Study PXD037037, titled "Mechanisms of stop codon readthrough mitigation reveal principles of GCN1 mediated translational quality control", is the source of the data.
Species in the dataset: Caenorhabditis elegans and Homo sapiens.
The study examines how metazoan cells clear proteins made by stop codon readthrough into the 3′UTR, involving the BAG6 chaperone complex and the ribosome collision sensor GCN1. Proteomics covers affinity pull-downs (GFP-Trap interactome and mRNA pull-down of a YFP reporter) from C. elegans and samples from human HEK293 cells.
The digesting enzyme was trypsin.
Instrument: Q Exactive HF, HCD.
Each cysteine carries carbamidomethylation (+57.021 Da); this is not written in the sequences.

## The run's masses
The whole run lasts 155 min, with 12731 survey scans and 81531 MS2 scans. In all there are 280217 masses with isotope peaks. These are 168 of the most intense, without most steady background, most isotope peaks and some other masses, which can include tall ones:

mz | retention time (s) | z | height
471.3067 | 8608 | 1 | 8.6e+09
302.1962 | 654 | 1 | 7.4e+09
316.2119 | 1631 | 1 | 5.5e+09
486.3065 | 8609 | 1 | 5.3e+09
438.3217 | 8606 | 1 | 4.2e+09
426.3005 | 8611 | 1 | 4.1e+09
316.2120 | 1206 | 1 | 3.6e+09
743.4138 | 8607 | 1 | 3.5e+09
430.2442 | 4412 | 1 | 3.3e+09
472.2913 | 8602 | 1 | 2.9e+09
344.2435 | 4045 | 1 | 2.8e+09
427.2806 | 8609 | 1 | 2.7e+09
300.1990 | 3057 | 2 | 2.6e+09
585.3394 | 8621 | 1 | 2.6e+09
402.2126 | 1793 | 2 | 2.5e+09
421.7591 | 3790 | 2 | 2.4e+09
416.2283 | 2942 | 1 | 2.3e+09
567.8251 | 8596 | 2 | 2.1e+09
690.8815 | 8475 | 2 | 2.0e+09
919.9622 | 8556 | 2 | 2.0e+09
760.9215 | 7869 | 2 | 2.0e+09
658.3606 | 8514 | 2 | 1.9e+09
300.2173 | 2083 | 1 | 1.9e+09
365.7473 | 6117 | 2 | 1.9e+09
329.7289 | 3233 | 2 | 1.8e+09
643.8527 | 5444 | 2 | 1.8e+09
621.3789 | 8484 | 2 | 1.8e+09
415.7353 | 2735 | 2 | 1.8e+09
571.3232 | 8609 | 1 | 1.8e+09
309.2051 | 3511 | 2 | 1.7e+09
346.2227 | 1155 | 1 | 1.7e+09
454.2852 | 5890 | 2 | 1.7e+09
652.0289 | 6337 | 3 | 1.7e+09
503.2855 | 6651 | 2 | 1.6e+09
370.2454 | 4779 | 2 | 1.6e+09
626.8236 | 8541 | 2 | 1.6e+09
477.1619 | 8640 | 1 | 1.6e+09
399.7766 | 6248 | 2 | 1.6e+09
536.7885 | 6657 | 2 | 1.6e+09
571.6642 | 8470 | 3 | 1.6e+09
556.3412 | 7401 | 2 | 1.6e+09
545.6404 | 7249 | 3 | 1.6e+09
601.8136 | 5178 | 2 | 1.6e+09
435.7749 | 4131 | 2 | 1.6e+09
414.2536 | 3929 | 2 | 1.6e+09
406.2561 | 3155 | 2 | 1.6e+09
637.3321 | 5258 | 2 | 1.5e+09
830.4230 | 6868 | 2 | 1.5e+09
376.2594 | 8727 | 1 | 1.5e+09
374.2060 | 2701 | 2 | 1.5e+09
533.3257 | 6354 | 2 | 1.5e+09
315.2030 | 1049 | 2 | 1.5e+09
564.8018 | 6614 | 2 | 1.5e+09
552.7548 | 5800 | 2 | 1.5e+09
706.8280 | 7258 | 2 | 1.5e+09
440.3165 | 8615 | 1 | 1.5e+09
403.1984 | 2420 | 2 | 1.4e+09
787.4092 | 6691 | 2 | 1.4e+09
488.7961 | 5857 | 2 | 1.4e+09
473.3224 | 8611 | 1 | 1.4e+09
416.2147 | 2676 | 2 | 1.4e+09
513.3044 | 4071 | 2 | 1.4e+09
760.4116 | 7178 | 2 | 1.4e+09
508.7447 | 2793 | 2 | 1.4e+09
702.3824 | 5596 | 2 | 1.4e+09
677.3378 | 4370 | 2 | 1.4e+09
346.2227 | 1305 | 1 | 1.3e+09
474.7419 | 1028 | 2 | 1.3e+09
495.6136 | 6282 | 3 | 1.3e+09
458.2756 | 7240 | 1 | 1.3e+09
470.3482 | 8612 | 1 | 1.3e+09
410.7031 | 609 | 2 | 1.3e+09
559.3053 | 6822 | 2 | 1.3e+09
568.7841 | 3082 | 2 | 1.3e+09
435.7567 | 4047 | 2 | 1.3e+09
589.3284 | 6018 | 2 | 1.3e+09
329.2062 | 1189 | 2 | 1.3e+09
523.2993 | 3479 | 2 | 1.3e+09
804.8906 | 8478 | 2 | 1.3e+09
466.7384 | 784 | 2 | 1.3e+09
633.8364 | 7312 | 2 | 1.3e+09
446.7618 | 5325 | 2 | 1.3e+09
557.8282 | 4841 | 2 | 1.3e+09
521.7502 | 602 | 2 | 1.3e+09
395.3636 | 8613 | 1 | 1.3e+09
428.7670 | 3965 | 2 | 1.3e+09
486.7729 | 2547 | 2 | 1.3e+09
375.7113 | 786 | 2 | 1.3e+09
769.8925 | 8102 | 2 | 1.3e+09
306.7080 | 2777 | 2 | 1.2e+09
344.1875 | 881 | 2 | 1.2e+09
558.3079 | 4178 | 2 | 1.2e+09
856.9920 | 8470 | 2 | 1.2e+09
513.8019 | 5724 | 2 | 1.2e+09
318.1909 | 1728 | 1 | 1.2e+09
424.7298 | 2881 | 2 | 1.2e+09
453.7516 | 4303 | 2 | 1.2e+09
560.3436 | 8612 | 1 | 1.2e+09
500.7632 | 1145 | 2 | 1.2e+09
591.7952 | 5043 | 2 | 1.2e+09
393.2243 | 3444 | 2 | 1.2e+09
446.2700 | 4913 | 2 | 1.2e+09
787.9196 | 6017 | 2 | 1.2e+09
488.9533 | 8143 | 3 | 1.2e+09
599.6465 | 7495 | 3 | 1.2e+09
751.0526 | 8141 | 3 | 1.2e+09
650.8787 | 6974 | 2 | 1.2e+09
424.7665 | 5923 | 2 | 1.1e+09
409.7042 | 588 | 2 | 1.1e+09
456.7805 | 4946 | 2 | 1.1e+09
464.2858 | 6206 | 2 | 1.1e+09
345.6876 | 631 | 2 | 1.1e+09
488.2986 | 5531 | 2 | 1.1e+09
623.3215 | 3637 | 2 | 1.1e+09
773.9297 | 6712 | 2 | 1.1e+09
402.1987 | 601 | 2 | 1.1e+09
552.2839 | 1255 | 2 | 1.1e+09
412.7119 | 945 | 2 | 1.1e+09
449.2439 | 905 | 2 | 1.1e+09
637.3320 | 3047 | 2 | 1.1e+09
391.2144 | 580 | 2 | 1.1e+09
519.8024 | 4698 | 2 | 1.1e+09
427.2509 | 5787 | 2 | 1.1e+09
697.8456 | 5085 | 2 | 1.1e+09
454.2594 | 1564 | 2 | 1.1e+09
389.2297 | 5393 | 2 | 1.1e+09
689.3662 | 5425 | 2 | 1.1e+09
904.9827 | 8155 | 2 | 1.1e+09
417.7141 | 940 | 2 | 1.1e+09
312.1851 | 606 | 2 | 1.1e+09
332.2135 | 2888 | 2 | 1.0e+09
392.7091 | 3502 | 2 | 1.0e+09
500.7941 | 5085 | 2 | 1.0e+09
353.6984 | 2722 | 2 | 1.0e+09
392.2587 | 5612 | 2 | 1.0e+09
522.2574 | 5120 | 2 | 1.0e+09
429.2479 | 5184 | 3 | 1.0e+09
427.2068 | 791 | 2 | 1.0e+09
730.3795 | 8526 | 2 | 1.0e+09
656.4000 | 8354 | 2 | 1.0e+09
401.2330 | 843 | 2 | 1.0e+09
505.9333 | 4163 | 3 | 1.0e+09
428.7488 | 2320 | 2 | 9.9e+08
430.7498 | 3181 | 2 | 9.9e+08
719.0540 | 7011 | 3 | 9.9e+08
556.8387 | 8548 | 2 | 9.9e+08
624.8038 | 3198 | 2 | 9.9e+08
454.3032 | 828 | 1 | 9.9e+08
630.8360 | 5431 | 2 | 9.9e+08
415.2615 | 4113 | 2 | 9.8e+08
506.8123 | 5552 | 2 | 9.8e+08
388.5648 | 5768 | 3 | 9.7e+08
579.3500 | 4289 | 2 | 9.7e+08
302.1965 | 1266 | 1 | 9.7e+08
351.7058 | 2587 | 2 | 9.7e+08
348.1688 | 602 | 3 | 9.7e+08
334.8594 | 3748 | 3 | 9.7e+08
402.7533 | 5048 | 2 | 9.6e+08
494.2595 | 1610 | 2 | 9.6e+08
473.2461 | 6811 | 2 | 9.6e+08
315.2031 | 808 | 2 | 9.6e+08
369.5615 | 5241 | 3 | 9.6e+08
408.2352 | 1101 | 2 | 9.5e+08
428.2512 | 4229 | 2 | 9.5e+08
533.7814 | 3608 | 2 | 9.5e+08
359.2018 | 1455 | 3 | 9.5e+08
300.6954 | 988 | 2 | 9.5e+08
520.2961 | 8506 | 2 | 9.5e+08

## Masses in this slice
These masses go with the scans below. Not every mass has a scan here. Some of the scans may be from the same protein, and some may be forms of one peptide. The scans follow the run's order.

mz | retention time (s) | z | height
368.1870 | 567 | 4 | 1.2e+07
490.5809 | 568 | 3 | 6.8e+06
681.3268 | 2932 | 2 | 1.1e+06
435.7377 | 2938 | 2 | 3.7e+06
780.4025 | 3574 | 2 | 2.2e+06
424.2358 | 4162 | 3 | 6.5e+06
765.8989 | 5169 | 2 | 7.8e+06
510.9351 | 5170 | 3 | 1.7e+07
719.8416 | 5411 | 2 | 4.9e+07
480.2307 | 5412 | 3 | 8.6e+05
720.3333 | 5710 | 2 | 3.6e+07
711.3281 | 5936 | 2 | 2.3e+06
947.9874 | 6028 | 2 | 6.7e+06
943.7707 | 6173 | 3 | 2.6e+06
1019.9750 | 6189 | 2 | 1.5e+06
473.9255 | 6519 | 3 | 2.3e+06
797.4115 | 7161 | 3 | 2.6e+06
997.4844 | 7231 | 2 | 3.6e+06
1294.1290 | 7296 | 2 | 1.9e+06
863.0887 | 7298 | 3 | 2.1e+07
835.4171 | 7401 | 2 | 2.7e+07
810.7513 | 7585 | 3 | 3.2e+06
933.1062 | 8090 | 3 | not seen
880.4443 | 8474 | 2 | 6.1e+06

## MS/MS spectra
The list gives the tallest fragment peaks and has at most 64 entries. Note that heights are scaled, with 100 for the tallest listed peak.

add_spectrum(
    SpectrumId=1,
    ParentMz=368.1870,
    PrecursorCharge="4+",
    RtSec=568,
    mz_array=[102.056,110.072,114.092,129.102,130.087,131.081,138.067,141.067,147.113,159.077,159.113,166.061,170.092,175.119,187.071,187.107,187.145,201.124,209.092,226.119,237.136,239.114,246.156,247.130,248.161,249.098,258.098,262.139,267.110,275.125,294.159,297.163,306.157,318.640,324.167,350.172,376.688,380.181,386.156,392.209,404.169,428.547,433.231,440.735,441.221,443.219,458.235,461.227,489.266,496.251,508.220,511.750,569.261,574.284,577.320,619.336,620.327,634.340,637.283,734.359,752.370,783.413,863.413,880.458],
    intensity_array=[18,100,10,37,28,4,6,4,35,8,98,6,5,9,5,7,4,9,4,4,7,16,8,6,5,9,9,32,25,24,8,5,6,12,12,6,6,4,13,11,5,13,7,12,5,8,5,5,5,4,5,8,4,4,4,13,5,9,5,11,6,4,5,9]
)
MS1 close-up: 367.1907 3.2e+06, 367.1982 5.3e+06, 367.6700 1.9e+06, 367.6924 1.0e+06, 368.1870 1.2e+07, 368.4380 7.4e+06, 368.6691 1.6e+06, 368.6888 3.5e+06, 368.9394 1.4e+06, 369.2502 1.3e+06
Assigned peaks:
147.113	y1+ +K
262.139	y2+ +D
783.413	y6+
392.209	y6++
880.458	y7+ +P
440.735	y7++
294.159	y7+++
428.547	y10+++ +HHE
187.107	b2+ +SV
324.167	b3+ +H
461.227	b4+ +H
129.102	y1-H2O+
130.087	y1-NH3+
496.251	y8-H2O++
306.157	b3-H2O+
443.219	b4-H2O+
159.113	a2+
433.231	a4+
237.136	int(VH)
239.114	int(HE-CO)
247.130	int(HH-CO)
249.098	int(HE-H2O)
267.110	int(HE)
275.125	int(HH)
386.156	int(HHE-H2O)
404.169	int(HHE)
734.359	int(PHRLDD)
102.056	Imm-E
110.072	Imm-H
Putative IDs:
#1 SVHHEPHRLDDK	high

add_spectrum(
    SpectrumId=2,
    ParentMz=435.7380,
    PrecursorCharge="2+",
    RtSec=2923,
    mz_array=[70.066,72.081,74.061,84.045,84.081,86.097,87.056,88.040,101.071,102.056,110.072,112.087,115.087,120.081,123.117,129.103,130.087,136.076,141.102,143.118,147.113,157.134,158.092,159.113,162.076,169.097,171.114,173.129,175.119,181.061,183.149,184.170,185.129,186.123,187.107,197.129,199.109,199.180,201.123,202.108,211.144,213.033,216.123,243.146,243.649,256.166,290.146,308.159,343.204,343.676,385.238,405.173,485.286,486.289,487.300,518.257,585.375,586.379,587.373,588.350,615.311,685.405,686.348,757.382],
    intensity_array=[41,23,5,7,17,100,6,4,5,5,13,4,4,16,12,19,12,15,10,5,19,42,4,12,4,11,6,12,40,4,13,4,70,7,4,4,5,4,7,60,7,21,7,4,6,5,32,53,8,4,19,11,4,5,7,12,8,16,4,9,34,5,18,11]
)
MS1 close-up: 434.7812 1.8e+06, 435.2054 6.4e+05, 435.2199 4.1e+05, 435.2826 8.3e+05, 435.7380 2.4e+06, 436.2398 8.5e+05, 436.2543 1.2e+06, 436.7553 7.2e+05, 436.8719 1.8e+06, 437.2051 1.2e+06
Assigned peaks:
175.119	y1+ +R
290.146	y2+ +D
405.173	y3+ +D
518.257	y4+ +I
615.311	y5+ +P
308.159	y5++
686.348	y6+ +A
343.676	y6++
757.382	y7+ +A
185.129	b2+ +LA
256.166	b3+ +A
158.092	y1-NH3+
157.134	a2+
141.102	int(AP-CO)
169.097	int(AP)
183.149	int(PI-CO)
211.144	int(PI)
70.066	Imm-P
86.097	Imm-L/I
88.040	Imm-D
112.087	Imm-R-NH3
Putative IDs:
#1 LAAPIDDR	high

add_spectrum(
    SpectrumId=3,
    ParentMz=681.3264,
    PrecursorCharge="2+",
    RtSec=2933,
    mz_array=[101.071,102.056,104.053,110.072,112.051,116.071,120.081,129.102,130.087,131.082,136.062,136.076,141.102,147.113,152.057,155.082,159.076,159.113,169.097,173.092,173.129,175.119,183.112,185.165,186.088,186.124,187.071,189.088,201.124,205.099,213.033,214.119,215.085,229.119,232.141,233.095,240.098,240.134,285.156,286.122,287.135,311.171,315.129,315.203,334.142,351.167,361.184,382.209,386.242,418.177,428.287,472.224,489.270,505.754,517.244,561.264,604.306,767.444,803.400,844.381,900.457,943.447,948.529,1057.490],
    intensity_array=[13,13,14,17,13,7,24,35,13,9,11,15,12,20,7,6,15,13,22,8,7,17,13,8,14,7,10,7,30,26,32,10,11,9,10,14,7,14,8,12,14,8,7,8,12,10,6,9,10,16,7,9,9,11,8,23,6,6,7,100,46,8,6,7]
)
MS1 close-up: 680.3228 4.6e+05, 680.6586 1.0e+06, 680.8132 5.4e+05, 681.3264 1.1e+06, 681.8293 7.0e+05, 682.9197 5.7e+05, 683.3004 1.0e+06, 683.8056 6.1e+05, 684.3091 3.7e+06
Assigned peaks:
175.119	y1+ +R
489.270	y4+ +SNL
604.306	y5+ +D
803.400	y7+ +AQ
900.457	y8+ +P
205.099	b2+ +FG
334.142	b3+ +E
505.754	y9-H2O++
101.071	Imm-Q
102.056	Imm-E
120.081	Imm-F
Putative IDs:
#1 FGEQPAQDSNLR	high

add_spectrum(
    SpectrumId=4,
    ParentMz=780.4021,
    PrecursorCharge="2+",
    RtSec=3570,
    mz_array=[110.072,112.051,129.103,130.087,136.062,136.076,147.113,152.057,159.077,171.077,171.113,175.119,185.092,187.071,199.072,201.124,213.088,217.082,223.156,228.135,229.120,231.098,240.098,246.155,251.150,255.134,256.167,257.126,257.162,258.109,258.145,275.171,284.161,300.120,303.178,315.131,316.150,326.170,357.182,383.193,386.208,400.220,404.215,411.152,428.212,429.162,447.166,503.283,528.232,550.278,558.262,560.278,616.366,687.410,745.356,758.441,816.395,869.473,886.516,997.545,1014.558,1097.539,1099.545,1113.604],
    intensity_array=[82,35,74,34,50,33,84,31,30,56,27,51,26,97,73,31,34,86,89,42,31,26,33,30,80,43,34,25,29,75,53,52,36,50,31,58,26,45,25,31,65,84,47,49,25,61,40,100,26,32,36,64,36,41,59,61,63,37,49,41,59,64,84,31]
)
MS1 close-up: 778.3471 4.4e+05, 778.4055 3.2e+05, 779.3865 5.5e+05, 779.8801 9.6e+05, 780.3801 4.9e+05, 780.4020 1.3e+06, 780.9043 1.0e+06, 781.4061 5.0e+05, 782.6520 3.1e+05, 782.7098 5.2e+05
Assigned peaks:
147.113	y1+ +K
275.171	y2+ +Q
404.215	y3+ +E
503.283	y4+ +V
616.366	y5+ +I
687.410	y6+ +A
758.441	y7+ +A
1014.558	y9+ +QQ
231.098	b2+ +ET
129.103	y1-H2O+
130.087	y1-NH3+
257.162	y2-H2O+
258.145	y2-NH3+
386.208	y3-H2O+
869.473	y8-NH3+
213.088	b2-H2O+
300.120	b3-H2O+
429.162	b4-H2O+
528.232	b5-H2O+
256.167	int(AAI)
316.150	int(SEV)
Putative IDs:
#1 ETSEVQQAAIVEQK	high

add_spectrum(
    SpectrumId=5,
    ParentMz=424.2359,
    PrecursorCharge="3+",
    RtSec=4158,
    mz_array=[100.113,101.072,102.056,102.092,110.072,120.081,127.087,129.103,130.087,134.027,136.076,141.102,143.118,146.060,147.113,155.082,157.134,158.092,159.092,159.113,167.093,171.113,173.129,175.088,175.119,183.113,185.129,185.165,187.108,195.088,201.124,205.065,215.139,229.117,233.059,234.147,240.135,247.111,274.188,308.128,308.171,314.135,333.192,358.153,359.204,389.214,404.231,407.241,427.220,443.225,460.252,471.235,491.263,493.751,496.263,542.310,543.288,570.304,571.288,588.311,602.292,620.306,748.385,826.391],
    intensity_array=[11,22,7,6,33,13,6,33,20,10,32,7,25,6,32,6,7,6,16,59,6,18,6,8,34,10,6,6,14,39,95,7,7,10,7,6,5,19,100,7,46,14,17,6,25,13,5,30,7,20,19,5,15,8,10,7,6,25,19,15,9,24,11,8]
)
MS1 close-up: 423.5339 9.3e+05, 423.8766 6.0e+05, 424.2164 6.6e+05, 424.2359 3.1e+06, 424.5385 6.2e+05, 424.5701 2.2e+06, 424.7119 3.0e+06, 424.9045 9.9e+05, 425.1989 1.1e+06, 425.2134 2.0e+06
Assigned peaks:
175.119	y1+ +R
274.188	y2+ +V
389.214	y3+ +D
460.252	y4+ +A
588.311	y5+ +Q
195.088	b2+ +GH
308.171	b3+ +I
407.241	b4+ +V
570.304	b5+ +Y
158.092	y1-NH3+
443.225	y4-NH3+
571.288	y5-NH3+
333.192	b6-H2O++
167.093	a2+
542.310	a5+
101.072	Imm-Q
110.072	Imm-H
136.076	Imm-Y
Putative IDs:
#1 GHIVYLQADVR	high

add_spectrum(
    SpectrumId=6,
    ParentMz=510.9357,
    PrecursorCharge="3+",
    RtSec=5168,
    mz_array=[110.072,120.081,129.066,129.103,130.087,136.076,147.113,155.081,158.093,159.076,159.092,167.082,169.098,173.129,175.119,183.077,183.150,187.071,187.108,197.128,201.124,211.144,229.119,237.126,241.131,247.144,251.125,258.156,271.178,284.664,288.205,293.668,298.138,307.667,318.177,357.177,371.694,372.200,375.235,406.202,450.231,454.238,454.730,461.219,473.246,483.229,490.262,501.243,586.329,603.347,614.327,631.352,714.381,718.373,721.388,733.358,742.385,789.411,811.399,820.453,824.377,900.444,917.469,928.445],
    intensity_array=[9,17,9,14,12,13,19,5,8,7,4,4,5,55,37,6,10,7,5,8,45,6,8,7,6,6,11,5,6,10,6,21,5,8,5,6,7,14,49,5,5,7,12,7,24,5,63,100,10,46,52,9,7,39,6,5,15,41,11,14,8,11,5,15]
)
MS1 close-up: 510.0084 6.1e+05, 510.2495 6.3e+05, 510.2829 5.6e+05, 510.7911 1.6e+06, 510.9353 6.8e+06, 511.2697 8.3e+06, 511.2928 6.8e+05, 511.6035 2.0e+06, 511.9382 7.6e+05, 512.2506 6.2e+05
Assigned peaks:
175.119	y1+ +R
288.205	y2+ +L
375.235	y3+ +S
490.262	y4+ +D
603.347	y5+ +I
718.373	y6+ +D
789.411	y7+ +A
917.469	y8+ +Q
258.156	b2+ +TR
372.200	b3+ +N
501.243	b4+ +E
251.125	b4++
614.327	b5+ +L
307.667	b5++
742.385	b6+ +Q
371.694	b6++
928.445	b8+ +AD
158.093	y1-NH3+
271.178	y2-NH3+
900.444	y8-NH3+
450.231	y8-H2O++
241.131	b2-NH3+
483.229	b4-H2O+
473.246	a4+
586.329	a5+
159.076	int(AD-CO)
173.129	int(SL-CO)
187.071	int(AD)
201.124	int(SL)
229.119	int(DI)
357.177	int(NEL)
Putative IDs:
#1 TRNELQADIDSLR	high

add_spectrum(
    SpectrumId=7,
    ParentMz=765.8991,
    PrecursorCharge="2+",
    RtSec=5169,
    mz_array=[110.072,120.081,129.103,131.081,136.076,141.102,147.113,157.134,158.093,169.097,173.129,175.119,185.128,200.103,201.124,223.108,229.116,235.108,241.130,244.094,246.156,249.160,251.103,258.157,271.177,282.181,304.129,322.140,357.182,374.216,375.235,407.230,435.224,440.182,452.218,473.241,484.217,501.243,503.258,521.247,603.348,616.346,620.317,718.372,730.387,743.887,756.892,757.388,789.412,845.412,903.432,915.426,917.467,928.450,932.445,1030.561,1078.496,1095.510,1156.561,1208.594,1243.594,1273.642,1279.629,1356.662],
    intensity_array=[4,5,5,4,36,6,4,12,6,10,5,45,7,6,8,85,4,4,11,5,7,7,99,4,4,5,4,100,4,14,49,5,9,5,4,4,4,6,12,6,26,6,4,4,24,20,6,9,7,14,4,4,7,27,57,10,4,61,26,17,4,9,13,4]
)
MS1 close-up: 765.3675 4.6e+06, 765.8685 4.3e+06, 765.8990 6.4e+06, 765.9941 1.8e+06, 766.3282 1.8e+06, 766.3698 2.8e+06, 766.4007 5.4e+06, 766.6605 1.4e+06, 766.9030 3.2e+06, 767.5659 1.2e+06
Same neutral mass as scan 6, in a different charge state and at about the same time. Shared peaks include that scan's b4+, b8+, y1+, y3+, y5+, y6+, y7+ and y8+.
Assigned peaks:
175.119	y1+ +R
375.235	y3+ +SL
603.348	y5+ +ID
718.372	y6+ +D
789.412	y7+ +A
917.467	y8+ +Q
1030.561	y9+ +L
1273.642	y11+ +NE
258.157	b2+ +TR
501.243	b4+ +NE
928.450	b8+
1156.561	b10+ +ID
1243.594	b11+ +S
158.093	y1-NH3+
271.177	y2-NH3+
473.241	y4-NH3+
241.130	b2-NH3+
484.217	b4-NH3+
756.892	parent-H2O++
757.388	parent-NH3++
Putative IDs:
#1 TRNELQADIDSLR	high

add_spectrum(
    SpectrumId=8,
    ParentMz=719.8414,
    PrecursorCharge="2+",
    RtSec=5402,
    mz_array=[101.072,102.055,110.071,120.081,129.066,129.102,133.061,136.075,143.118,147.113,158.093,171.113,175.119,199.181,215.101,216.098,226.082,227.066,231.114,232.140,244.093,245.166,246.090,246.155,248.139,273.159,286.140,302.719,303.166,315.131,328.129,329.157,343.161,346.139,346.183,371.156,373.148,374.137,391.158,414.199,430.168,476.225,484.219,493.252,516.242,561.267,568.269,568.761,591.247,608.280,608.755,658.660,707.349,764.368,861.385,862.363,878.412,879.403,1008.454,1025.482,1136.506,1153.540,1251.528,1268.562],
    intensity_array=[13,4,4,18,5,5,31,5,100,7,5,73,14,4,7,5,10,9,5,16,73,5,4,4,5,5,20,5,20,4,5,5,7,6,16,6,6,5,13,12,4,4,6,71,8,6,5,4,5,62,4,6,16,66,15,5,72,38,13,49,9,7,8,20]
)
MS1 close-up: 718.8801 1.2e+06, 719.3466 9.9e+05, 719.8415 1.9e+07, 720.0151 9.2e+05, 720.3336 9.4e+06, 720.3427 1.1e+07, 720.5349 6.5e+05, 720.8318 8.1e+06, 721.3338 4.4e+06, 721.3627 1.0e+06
Assigned peaks:
175.119	y1+ +R
232.140	y2+ +G
346.183	y3+ +N
493.252	y4+ +F
608.280	y5+ +D
707.349	y6+ +V
764.368	y7+ +G
878.412	y8+ +N
1025.482	y9+ +F
1153.540	y10+ +Q
1268.562	y11+ +D
171.113	b2+ +AV
286.140	b3+ +D
414.199	b4+ +Q
561.267	b5+ +F
158.093	y1-NH3+
329.157	y3-NH3+
476.225	y4-NH3+
591.247	y5-NH3+
861.385	y8-NH3+
1008.454	y9-NH3+
1136.506	y10-NH3+
568.269	y10-H2O++
568.761	y10-NH3++
143.118	a2+
215.101	int(VD)
216.098	int(DQ-CO)
244.093	int(DQ)
343.161	int(VDQ)
101.072	Imm-Q
120.081	Imm-F
Putative IDs:
#1 AVDQFNGVDFNGR	high

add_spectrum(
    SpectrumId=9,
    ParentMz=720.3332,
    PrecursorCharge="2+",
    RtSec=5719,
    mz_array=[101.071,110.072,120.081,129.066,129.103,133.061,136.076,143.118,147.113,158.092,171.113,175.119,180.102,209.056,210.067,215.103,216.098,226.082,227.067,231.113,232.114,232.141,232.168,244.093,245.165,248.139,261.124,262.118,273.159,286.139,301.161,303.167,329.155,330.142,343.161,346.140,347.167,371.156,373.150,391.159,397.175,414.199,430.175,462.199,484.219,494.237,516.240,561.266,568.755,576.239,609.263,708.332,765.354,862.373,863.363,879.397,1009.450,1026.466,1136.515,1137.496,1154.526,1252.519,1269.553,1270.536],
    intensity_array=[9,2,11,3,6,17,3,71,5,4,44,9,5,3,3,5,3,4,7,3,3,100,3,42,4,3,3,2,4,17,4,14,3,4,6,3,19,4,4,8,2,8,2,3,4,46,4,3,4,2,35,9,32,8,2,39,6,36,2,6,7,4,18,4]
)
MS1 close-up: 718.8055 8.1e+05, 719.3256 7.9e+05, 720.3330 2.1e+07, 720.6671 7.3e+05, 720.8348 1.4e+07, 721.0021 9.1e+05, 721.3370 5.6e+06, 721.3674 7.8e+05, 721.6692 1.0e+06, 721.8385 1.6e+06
Against scan 8, the neutral mass is about 0.98 Da heavier. Shared peaks include scan 8's b2+, b3+, b4+, b5+, y1+ and y2+. Moved by the same mass: scan 8's y3+ to 347.167, y4+ to 494.237, y5+ to 609.263, y6+ to 708.332, y7+ to 765.354.
Assigned peaks:
175.119	y1+ +R
232.141	y2+ +G
347.167	y3+ +N[+0.9840]
494.237	y4+ +F
609.263	y5+ +D
708.332	y6+ +V
765.354	y7+ +G
879.397	y8+ +N
1026.466	y9+ +F
1154.526	y10+ +Q
1269.553	y11+ +D
171.113	b2+ +AV
286.139	b3+ +D
414.199	b4+ +Q
561.266	b5+ +F
158.092	y1-NH3+
329.155	y3-H2O+
330.142	y3-NH3+
862.373	y8-NH3+
1136.515	y10-H2O+
1137.496	y10-NH3+
568.755	y10-H2O++
1252.519	y11-NH3+
397.175	b4-NH3+
143.118	a2+
215.103	int(VD)
216.098	int(DQ-CO)
244.093	int(DQ)
262.118	int(FN)
343.161	int(VDQ)
391.159	int(DQF)
101.071	Imm-Q
120.081	Imm-F
Putative IDs:
#1 AVDQFNGVDFN[+0.9840]GR	high

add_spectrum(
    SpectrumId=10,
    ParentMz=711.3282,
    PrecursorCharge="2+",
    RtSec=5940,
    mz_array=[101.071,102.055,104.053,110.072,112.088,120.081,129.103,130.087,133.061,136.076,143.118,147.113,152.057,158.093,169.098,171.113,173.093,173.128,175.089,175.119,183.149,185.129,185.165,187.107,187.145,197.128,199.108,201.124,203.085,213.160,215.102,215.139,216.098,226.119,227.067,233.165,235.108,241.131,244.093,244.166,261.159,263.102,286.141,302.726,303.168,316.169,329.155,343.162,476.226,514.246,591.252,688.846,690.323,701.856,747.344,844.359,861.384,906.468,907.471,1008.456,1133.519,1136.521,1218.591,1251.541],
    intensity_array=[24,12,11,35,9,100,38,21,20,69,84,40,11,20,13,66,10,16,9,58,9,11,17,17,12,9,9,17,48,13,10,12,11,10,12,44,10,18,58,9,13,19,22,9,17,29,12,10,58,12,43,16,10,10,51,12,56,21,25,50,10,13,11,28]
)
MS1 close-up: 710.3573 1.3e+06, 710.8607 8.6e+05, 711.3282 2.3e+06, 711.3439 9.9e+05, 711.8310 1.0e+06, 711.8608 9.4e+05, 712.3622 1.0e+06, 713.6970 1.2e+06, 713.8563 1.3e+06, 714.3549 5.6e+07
Against scan 8, the neutral mass is about 17.03 Da lighter. Shared peaks include scan 8's b2+, b3+ and y1+. Shifted by that mass: scan 8's y3+ to 329.155, y4+ to 476.226, y5+ to 591.252, y6+ to 690.323, y7+ to 747.344.
Assigned peaks:
175.119	y1+ +R
329.155	y3+ +N[-17.0265]G
476.226	y4+ +F
591.252	y5+ +D
690.323	y6+ +V
747.344	y7+ +G
861.384	y8+ +N
1008.456	y9+ +F
1136.521	y10+ +Q
1251.541	y11+ +D
171.113	b2+ +AV
286.141	b3+ +D
158.093	y1-NH3+
844.359	y8-NH3+
143.118	a2+
187.107	int(VD-CO)
215.102	int(VD)
216.098	int(DQ-CO)
235.108	int(DF-CO)
244.093	int(DQ)
263.102	int(DF)
343.162	int(VDQ)
101.071	Imm-Q
112.088	Imm-R-NH3
120.081	Imm-F
Putative IDs:
#1 AVDQFNGVDFN[-17.0265]GR	medium

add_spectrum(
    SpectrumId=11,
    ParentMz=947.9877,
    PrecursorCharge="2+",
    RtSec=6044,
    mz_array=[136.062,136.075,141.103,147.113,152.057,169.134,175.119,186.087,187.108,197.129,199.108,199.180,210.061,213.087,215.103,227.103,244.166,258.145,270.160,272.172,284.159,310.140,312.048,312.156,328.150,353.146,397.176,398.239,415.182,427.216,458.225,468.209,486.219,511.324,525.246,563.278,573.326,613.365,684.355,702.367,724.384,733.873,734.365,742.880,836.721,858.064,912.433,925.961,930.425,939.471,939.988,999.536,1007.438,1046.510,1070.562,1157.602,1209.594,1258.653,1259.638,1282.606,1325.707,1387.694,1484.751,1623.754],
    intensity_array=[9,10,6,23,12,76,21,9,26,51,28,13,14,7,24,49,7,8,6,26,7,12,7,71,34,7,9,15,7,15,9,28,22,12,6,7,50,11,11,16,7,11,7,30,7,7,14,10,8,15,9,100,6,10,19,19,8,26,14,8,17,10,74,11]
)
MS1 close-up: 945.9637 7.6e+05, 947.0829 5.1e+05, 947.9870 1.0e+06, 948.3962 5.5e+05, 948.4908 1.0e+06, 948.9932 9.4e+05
Assigned peaks:
147.113	y1+ +K
573.326	y5+
702.367	y6+ +E
999.536	y9+ +PTV
1157.602	y11+ +SA
1258.653	y12+ +T
1387.694	y13+ +E
1484.751	y14+ +P
742.880	y14++
215.103	b2+ +DV
312.156	b3+ +P
258.145	y2-H2O+
684.355	y6-H2O+
733.873	y14-H2O++
734.365	y14-NH3++
187.108	a2+
284.159	a3+
939.471	parent-NH3++
169.134	int(VP-CO)
197.129	int(VP)
199.108	int(PT)
227.103	int(PE)
310.140	int(PET-H2O)
328.150	int(PET)
415.182	int(PETS)
486.219	int(PETSA)
Putative IDs:
#1 DVPVPETSAPTVEPTVEK	high

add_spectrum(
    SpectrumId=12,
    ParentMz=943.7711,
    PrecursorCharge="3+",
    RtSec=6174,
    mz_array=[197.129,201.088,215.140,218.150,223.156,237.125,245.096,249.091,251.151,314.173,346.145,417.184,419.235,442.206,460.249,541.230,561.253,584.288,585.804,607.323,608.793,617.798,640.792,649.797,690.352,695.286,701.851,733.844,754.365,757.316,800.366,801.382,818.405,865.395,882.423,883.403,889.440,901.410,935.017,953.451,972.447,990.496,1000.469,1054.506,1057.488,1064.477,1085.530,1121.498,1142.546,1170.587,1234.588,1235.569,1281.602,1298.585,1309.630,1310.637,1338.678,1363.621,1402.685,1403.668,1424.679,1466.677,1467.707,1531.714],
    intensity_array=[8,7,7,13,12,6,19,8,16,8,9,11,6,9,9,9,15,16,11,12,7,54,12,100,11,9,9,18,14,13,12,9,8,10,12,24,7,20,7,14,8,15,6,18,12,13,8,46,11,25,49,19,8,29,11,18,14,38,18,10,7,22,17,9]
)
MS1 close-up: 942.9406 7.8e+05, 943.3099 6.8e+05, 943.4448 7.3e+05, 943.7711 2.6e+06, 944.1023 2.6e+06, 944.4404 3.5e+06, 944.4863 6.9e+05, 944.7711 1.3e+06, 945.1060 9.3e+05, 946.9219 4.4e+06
Assigned peaks:
218.150	y2+ +AK
460.249	y5+ +GNA
607.323	y6+ +F
1298.585	y12+
649.797	y12++
1466.677	y14+ +PA
733.844	y14++
251.151	b2+ +HI
584.288	b5+ +SVM[+15.9949]
800.366	b7+ +SE
901.410	b8+ +T
1064.477	b9+ +Y
1121.498	b10+ +G
561.253	b10++
1234.588	b11+ +L
617.798	b11++
1363.621	b12+ +E
1531.714	b14+ +PA
640.792	y12-H2O++
419.235	b4-H2O+
442.206	b8-H2O++
1170.587	b11-CH4SO+
608.793	b11-H2O++
1467.707	b14-CH4SO+
223.156	a2+
Putative IDs:
#1 HISVM[+15.9949]SETYGLEPAPM[+31.9898]TAQMFGNAAK	very low
#2 HISVM[+15.9949]SETYGLEPAPMTAQM[+31.9898]FGNAAK	very low
Same sequence; the site is what is uncertain.

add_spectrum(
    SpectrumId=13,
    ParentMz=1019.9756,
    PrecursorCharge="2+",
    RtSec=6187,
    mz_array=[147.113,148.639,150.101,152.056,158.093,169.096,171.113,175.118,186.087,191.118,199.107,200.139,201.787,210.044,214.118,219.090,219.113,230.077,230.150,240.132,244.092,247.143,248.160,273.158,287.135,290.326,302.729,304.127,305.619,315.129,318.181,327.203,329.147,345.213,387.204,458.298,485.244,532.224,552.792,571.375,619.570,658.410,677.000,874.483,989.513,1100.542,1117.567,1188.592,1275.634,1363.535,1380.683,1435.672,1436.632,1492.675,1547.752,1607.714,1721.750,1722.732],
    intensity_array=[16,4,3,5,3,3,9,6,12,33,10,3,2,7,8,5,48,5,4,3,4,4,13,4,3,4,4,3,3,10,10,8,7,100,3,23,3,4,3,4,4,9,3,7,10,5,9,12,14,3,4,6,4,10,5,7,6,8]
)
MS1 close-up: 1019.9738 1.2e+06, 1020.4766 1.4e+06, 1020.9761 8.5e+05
Assigned peaks:
147.113	y1+ +K
248.160	y2+ +T
345.213	y3+ +P
458.298	y4+ +L
571.375	y5+ +L
658.410	y6+ +S
874.483	y8+ +SE
989.513	y9+ +D
1117.567	y10+ +Q
1188.592	y11+ +A
1275.634	y12+ +S
1435.672	y13+ +C
1492.675	y14+ +G
1607.714	y15+ +D
1721.750	y16+ +N
219.113	b2+ +AF
318.181	b3+ +V
230.150	y2-H2O+
327.203	y3-H2O+
1100.542	y10-NH3+
1363.535	b13-H2O+
191.118	a2+
171.113	int(PT-CO)
199.107	int(PT)
214.118	int(VN)
230.077	int(ND)
244.092	int(QD)
247.143	int(FV)
287.135	int(SAQ)
315.129	int(AQD)
329.147	int(VND)
Putative IDs:
#1 AFVNDGCSAQDSESLLPTK	high

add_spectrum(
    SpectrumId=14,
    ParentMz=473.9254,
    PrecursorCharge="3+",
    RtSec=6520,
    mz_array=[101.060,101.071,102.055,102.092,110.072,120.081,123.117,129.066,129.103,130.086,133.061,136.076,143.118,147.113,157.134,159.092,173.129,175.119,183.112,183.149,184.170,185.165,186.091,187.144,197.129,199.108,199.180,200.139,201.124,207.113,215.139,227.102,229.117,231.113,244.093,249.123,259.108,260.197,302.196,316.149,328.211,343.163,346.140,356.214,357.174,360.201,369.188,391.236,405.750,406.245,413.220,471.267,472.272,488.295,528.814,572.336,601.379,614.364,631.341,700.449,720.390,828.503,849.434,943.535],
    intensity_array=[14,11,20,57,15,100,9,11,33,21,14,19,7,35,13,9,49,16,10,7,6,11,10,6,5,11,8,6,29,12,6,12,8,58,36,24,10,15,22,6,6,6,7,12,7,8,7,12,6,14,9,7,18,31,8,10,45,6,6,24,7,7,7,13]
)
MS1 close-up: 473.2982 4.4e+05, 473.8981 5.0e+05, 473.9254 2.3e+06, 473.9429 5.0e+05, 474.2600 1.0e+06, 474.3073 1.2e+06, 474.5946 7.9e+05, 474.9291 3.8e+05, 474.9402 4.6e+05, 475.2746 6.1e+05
Assigned peaks:
147.113	y1+ +K
488.295	y4+ +NAR
601.379	y5+ +I
700.449	y6+ +V
828.503	y7+ +Q
943.535	y8+ +D
472.272	y8++
528.814	y9++ +L
572.336	y10++ +S
129.103	y1-H2O+
130.086	y1-NH3+
471.267	y4-NH3+
406.245	y7-NH3++
259.108	b2-H2O+
346.140	b3-H2O+
102.055	a1+
249.123	a2+
316.149	int(SLD)
343.163	int(DQV)
101.071	Imm-Q
120.081	Imm-F
Putative IDs:
#1 EFSLDQVINARK	high

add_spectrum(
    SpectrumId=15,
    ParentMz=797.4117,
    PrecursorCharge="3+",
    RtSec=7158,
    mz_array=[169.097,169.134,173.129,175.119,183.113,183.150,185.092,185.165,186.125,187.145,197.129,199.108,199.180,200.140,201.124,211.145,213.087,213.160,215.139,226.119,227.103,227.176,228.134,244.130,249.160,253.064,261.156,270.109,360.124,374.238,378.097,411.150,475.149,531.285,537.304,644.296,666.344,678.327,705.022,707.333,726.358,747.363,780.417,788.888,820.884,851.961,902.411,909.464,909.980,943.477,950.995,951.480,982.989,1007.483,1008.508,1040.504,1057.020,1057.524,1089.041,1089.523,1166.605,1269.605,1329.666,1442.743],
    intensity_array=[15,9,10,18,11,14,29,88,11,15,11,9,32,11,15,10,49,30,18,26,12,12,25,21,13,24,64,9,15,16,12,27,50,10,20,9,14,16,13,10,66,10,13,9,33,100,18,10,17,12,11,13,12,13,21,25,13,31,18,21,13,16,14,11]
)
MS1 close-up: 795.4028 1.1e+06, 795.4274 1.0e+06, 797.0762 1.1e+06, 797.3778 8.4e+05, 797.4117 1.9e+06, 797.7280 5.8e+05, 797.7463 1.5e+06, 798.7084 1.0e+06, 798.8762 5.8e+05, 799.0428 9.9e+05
Assigned peaks:
261.156	y2+ +NK
374.238	y3+ +L
537.304	y4+ +Y
666.344	y5+ +E
851.961	y14++
909.464	y15++ +D
982.989	y16++ +M[+15.9949]
1040.504	y17++ +D
1089.041	y18++ +P
726.358	y18+++
213.160	b2+ +IV
1008.508	b17++
244.130	y2-NH3+
950.995	y16-CH4SO++
185.165	a2+
360.124	int(PDM[+15.9949])
378.097	int(DM[+15.9949]D)
475.149	int(PDM[+15.9949]D)
Putative IDs:
#1 IVPDM[+15.9949]DPEQVNRLTVEYLNK isolated at M+1	fairly high

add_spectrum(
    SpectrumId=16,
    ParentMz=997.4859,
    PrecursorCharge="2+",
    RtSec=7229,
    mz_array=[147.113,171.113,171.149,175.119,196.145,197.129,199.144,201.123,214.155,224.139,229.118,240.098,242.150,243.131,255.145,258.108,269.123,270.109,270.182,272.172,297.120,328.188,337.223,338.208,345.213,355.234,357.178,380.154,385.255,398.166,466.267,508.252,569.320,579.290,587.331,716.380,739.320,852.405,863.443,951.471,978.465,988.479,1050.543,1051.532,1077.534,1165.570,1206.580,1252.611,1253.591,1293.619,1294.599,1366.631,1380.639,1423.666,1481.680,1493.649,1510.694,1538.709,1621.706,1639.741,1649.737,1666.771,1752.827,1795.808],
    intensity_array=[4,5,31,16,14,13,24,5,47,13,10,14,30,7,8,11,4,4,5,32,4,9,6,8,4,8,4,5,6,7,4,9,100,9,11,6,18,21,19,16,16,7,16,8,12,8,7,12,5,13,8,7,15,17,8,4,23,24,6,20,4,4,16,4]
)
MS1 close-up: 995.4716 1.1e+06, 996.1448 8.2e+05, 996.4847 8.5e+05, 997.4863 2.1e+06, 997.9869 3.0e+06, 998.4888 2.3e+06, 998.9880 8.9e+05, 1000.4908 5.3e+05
Assigned peaks:
175.119	y1+ +R
508.252	y4+ +GFE
579.290	y5+ +A
739.320	y6+ +C
852.405	y7+ +L
951.471	y8+ +V
1050.543	y9+ +V
1165.570	y10+ +D
1252.611	y11+ +S
1423.666	y13+ +GN
1510.694	y14+ +S
1639.741	y15+ +E
1752.827	y16+ +I
242.150	b2+ +QI
355.234	b3+ +I
224.139	b2-H2O+
337.223	b3-H2O+
338.208	b3-NH3+
466.267	b4-H2O+
214.155	a2+
988.479	parent-H2O++
171.149	int(VV-CO)
199.144	int(VV)
Putative IDs:
#1 QIIESGNSDVVLCAGFER	high

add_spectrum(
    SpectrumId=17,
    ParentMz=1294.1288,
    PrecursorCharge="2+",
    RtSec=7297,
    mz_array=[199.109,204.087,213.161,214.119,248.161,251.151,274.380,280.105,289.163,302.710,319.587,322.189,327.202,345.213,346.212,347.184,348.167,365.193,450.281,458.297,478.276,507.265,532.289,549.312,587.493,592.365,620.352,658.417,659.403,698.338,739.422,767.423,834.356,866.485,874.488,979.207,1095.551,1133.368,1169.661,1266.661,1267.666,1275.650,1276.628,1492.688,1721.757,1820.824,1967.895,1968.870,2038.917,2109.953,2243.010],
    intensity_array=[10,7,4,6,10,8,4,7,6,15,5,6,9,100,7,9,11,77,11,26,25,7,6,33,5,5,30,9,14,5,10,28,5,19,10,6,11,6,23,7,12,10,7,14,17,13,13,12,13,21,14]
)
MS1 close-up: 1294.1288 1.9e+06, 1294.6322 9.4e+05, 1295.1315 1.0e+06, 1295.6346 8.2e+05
Against scan 13, the neutral mass is about 548.31 Da heavier. The peaks in common include that scan's y2+, y3+, y4+, y6+, y8+, y12+, y14+ and y16+. Moved by the same mass: that scan's b2+ to 767.423 (b7+ here), b3+ to 866.485 (b8+ here).
Assigned peaks:
248.161	y2+ +TK
345.213	y3+ +P
458.297	y4+ +L
658.417	y6+ +SL
874.488	y8+ +SE
1275.650	y12+
1492.688	y14+ +GC
1721.757	y16+ +ND
1820.824	y17+ +V
1967.895	y18+ +F
2038.917	y19+ +A
2109.953	y20+ +A
365.193	b3+ +LNH
478.276	b4+ +L
549.312	b5+ +A
620.352	b6+ +A
767.423	b7+ +F
866.485	b8+ +V
1095.551	b10+ +ND
2243.010	b21+
327.202	y3-H2O+
347.184	b3-H2O+
348.167	b3-NH3+
532.289	b5-NH3+
450.281	a4+
739.422	a7+
199.109	int(PT)
214.119	int(VN)
251.151	int(HL)
322.189	int(HLA)
Putative IDs:
#1 LNHLAAFVNDGCSAQDSESLLPTK	high

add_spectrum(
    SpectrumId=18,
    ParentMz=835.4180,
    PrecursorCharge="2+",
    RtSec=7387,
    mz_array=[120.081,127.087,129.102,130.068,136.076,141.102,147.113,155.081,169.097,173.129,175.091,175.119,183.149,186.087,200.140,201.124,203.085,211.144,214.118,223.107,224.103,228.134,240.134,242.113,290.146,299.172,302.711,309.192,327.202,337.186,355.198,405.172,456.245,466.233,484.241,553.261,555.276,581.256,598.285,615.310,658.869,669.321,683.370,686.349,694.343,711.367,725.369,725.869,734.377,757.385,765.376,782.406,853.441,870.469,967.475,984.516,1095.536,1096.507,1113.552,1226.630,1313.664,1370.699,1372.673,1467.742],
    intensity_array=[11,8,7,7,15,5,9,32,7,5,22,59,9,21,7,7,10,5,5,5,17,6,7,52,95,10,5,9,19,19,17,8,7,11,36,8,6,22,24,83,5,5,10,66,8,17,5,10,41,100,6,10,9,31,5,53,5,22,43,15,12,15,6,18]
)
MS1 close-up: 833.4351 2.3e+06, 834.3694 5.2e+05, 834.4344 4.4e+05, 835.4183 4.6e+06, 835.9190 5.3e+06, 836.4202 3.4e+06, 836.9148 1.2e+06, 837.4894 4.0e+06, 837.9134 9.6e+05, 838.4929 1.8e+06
Compared with scan 2, the neutral mass is about 799.36 Da heavier. Shared peaks include scan 2's y1+, y2+, y3+, y5+, y6+ and y7+.
Assigned peaks:
175.119	y1+ +R
290.146	y2+ +D
405.172	y3+ +D
615.310	y5+ +PI
686.349	y6+ +A
757.385	y7+ +A
870.469	y8+ +L
984.516	y9+ +N
1113.552	y10+ +E
1226.630	y11+ +L
1313.664	y12+ +S
1370.699	y13+ +G
1467.742	y14+ +P
734.377	y14++
203.085	b2+ +MA
598.285	y5-NH3+
669.321	y6-NH3+
853.441	y8-NH3+
967.475	y9-NH3+
484.241	y9-NH3++
1095.536	y10-H2O+
725.369	y14-H2O++
725.869	y14-NH3++
175.091	a2+
127.087	int(PG-CO)
141.102	int(AP-CO)
155.081	int(PG)
169.097	int(AP)
173.129	int(SL-CO)
183.149	int(PI-CO)
200.140	int(NL-CO)
201.124	int(SL)
211.144	int(PI)
224.103	int(PGS-H2O)
228.134	int(NL)
240.134	int(AAP)
242.113	int(PGS)
299.172	int(NLA)
355.198	int(PGSL)
Putative IDs:
#1 MAPGSLENLAAPIDDR	high

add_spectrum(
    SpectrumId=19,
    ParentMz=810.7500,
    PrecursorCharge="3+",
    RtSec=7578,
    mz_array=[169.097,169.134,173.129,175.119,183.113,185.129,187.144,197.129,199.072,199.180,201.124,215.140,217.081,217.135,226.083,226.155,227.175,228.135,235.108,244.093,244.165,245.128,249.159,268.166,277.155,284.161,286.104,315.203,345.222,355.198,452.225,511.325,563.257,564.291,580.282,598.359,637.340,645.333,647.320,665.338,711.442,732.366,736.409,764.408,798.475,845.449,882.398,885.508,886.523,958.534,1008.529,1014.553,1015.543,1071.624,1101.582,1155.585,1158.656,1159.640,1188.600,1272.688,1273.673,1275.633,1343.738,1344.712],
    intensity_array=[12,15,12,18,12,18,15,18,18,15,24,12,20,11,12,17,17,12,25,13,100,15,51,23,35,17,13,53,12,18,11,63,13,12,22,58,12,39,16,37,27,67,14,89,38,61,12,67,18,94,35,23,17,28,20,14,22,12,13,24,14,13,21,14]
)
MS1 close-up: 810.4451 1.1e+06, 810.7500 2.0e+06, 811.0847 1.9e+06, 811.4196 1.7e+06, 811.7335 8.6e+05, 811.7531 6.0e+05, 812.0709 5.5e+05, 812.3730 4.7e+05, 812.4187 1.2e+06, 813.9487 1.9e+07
Assigned peaks:
244.165	y2+ +PK
315.203	y3+ +A
511.325	y5+ +PV
598.359	y6+ +S
711.442	y7+ +L
798.475	y8+ +S
885.508	y9+ +S
1014.553	y10+ +E
1101.582	y11+ +S
185.129	b2+ +AI
665.338	b6+
764.408	b7+ +V
1008.529	b9+ +PF
226.155	y2-H2O+
637.340	a6+
736.409	a7+
169.097	int(AP)
169.134	int(VP-CO)
173.129	int(SL-CO)
183.113	int(SL-H2O)
197.129	int(VP)
199.072	int(SE-H2O)
201.124	int(SL)
217.081	int(SE)
217.135	int(PF-CO)
235.108	int(FS)
245.128	int(PF)
268.166	int(PVA)
284.161	int(SPV)
355.198	int(SPVA)
452.225	int(NTHV)
Putative IDs:
#1 AIQNTHVPFFSSSESSLSPVAPK	high

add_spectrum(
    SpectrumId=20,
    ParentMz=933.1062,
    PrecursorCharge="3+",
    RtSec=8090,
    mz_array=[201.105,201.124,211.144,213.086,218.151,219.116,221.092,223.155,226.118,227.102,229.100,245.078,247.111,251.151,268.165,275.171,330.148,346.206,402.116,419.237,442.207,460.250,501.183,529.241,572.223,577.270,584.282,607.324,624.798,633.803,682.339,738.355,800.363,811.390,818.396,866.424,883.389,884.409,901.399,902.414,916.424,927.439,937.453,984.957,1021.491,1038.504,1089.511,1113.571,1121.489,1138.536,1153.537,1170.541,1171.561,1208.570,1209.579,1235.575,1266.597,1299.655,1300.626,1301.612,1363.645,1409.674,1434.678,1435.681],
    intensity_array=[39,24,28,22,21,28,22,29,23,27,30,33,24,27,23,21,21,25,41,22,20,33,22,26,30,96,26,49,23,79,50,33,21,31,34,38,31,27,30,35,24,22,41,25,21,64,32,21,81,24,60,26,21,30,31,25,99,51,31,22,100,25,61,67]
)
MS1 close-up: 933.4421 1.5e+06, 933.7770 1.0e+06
Assigned peaks:
218.151	y2+ +AK
460.250	y5+ +GNA
607.324	y6+ +F
738.355	y7+ +M
866.424	y8+ +Q
937.453	y9+ +A
1038.504	y10+ +T
1266.597	y12+ +PM
633.803	y12++
1434.678	y14+ +PA
251.151	b2+ +HI
584.282	b5+ +SVM[+15.9949]
800.363	b7+ +SE
901.399	b8+ +T
1121.489	b10+ +YG
1363.645	b12+ +LE
201.124	y2-NH3+
1021.491	y10-NH3+
624.798	y12-H2O++
419.237	b4-H2O+
883.389	b8-H2O+
442.207	b8-H2O++
223.155	a2+
927.439	parent-NH3+++
201.105	int(PM-CO)
219.116	int(VM[+15.9949]-CO)
221.092	int(YG)
227.102	int(EP)
229.100	int(PM)
247.111	int(VM[+15.9949])
330.148	int(PMT)
529.241	int(PMTAQ)
1435.681	y14+ isotope
Putative IDs:
#1 HISVM[+15.9949]SETYGLEPAPMTAQMFGNAAK	high

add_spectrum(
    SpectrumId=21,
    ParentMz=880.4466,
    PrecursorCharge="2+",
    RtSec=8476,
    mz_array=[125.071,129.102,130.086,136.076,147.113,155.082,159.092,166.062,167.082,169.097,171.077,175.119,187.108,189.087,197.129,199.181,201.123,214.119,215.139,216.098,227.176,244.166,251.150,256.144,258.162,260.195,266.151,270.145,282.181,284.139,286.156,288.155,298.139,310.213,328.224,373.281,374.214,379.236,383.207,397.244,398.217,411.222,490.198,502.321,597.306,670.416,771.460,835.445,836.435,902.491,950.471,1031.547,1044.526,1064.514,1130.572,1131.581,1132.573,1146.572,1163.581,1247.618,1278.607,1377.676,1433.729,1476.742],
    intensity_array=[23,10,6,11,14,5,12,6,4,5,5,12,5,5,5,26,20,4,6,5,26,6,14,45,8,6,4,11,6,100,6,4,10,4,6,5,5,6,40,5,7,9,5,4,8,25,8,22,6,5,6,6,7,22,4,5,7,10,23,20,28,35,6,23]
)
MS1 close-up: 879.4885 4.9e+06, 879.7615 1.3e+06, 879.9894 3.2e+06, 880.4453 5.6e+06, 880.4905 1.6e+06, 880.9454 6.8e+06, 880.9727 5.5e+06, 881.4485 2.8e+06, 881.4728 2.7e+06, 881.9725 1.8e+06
Assigned peaks:
175.119	y1+ +R
374.214	y4+ +AGA
835.445	y8+
950.471	y9+ +D
1064.514	y10+ +N
1163.581	y11+ +V
1278.607	y12+ +D
1377.676	y13+ +V
1476.742	y14+ +V
284.139	b2+ +PW
383.207	b3+ +V
597.306	b5+ +VD
256.144	a2+
214.119	int(VN)
258.162	int(WV-CO)
286.156	int(WV)
159.092	Imm-W
Putative IDs:
#1 PWVVDVNDSNFLAGAR	high

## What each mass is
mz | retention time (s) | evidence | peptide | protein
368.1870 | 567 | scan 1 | SVHHEPHRLDDK | Transmembrane protein (Q9TYT8)
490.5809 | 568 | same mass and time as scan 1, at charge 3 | SVHHEPHRLDDK | Transmembrane protein (Q9TYT8)
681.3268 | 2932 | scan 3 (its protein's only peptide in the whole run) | FGEQPAQDSNLR | ugt-41 (rests on one peptide)
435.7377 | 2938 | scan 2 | LAAPIDDR | daf-22
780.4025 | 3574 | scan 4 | ETSEVQQAAIVEQK | ttn-1
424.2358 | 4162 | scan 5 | GHIVYLQADVR | Transmembrane protein (Q9TYT8)
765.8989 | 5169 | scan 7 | TRNELQADIDSLR | Transmembrane protein (Q9TYT8)
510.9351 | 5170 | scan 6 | TRNELQADIDSLR | Transmembrane protein (Q9TYT8)
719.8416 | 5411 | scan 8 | AVDQFNGVDFNGR | rbm-3.2
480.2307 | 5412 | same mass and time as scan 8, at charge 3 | AVDQFNGVDFNGR | rbm-3.2
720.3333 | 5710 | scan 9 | AVDQFNGVDFN[+0.9840]GR | rbm-3.2
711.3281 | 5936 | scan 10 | AVDQFNGVDFN[-17.0265]GR (uncertain) | rbm-3.2, if the peptide is right
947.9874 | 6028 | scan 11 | DVPVPETSAPTVEPTVEK | ttn-1
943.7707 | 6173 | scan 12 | HISVM[+15.9949]SETYGLEPAPM[+31.9898]TAQMFGNAAK (only a guess) | daf-22, if the peptide is right
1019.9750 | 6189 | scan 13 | AFVNDGCSAQDSESLLPTK | Transmembrane protein (Q9TYT8)
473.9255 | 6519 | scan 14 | EFSLDQVINARK | daf-22
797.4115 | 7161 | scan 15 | IVPDM[+15.9949]DPEQVNRLTVEYLNK isolated at M+1 | pes-9
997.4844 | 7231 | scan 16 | QIIESGNSDVVLCAGFER | daf-22
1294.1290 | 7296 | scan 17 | LNHLAAFVNDGCSAQDSESLLPTK | Transmembrane protein (Q9TYT8)
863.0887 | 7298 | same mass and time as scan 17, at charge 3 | LNHLAAFVNDGCSAQDSESLLPTK | Transmembrane protein (Q9TYT8)
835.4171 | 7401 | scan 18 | MAPGSLENLAAPIDDR | daf-22
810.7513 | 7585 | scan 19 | AIQNTHVPFFSSSESSLSPVAPK | Transmembrane protein (Q9TYT8)
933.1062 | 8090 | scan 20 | HISVM[+15.9949]SETYGLEPAPMTAQMFGNAAK | daf-22
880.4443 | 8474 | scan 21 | PWVVDVNDSNFLAGAR | pes-9

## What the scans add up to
- Scans 1, 5, 6, 7, 13, 17 and 19: 6 peptides of Transmembrane protein (CELE_W05F2.3, Q9TYT8). These scans cover residues 22-33, 85-107, 119-142 and 183-206 of its 222 residues.
- Scans 2, 14, 16, 18 and 20: 5 peptides of Non-specific lipid-transfer protein-like 2 (daf-22, G5EDP2). These scans cover residues 99-132, 139-164 and 199-210 of its 412 residues. Scan 12 may belong here too.
- Scans 4 and 11: 2 peptides of Titin homolog (ttn-1, G4SLH0). These scans cover residues 4663-4680 and 6741-6754 of its 18562 residues.
- Scans 15 and 21: 2 peptides of Peptidase M20 dimerisation domain-containing protein (pes-9, O18000). These scans cover residues 344-363 and 384-399 of its 473 residues.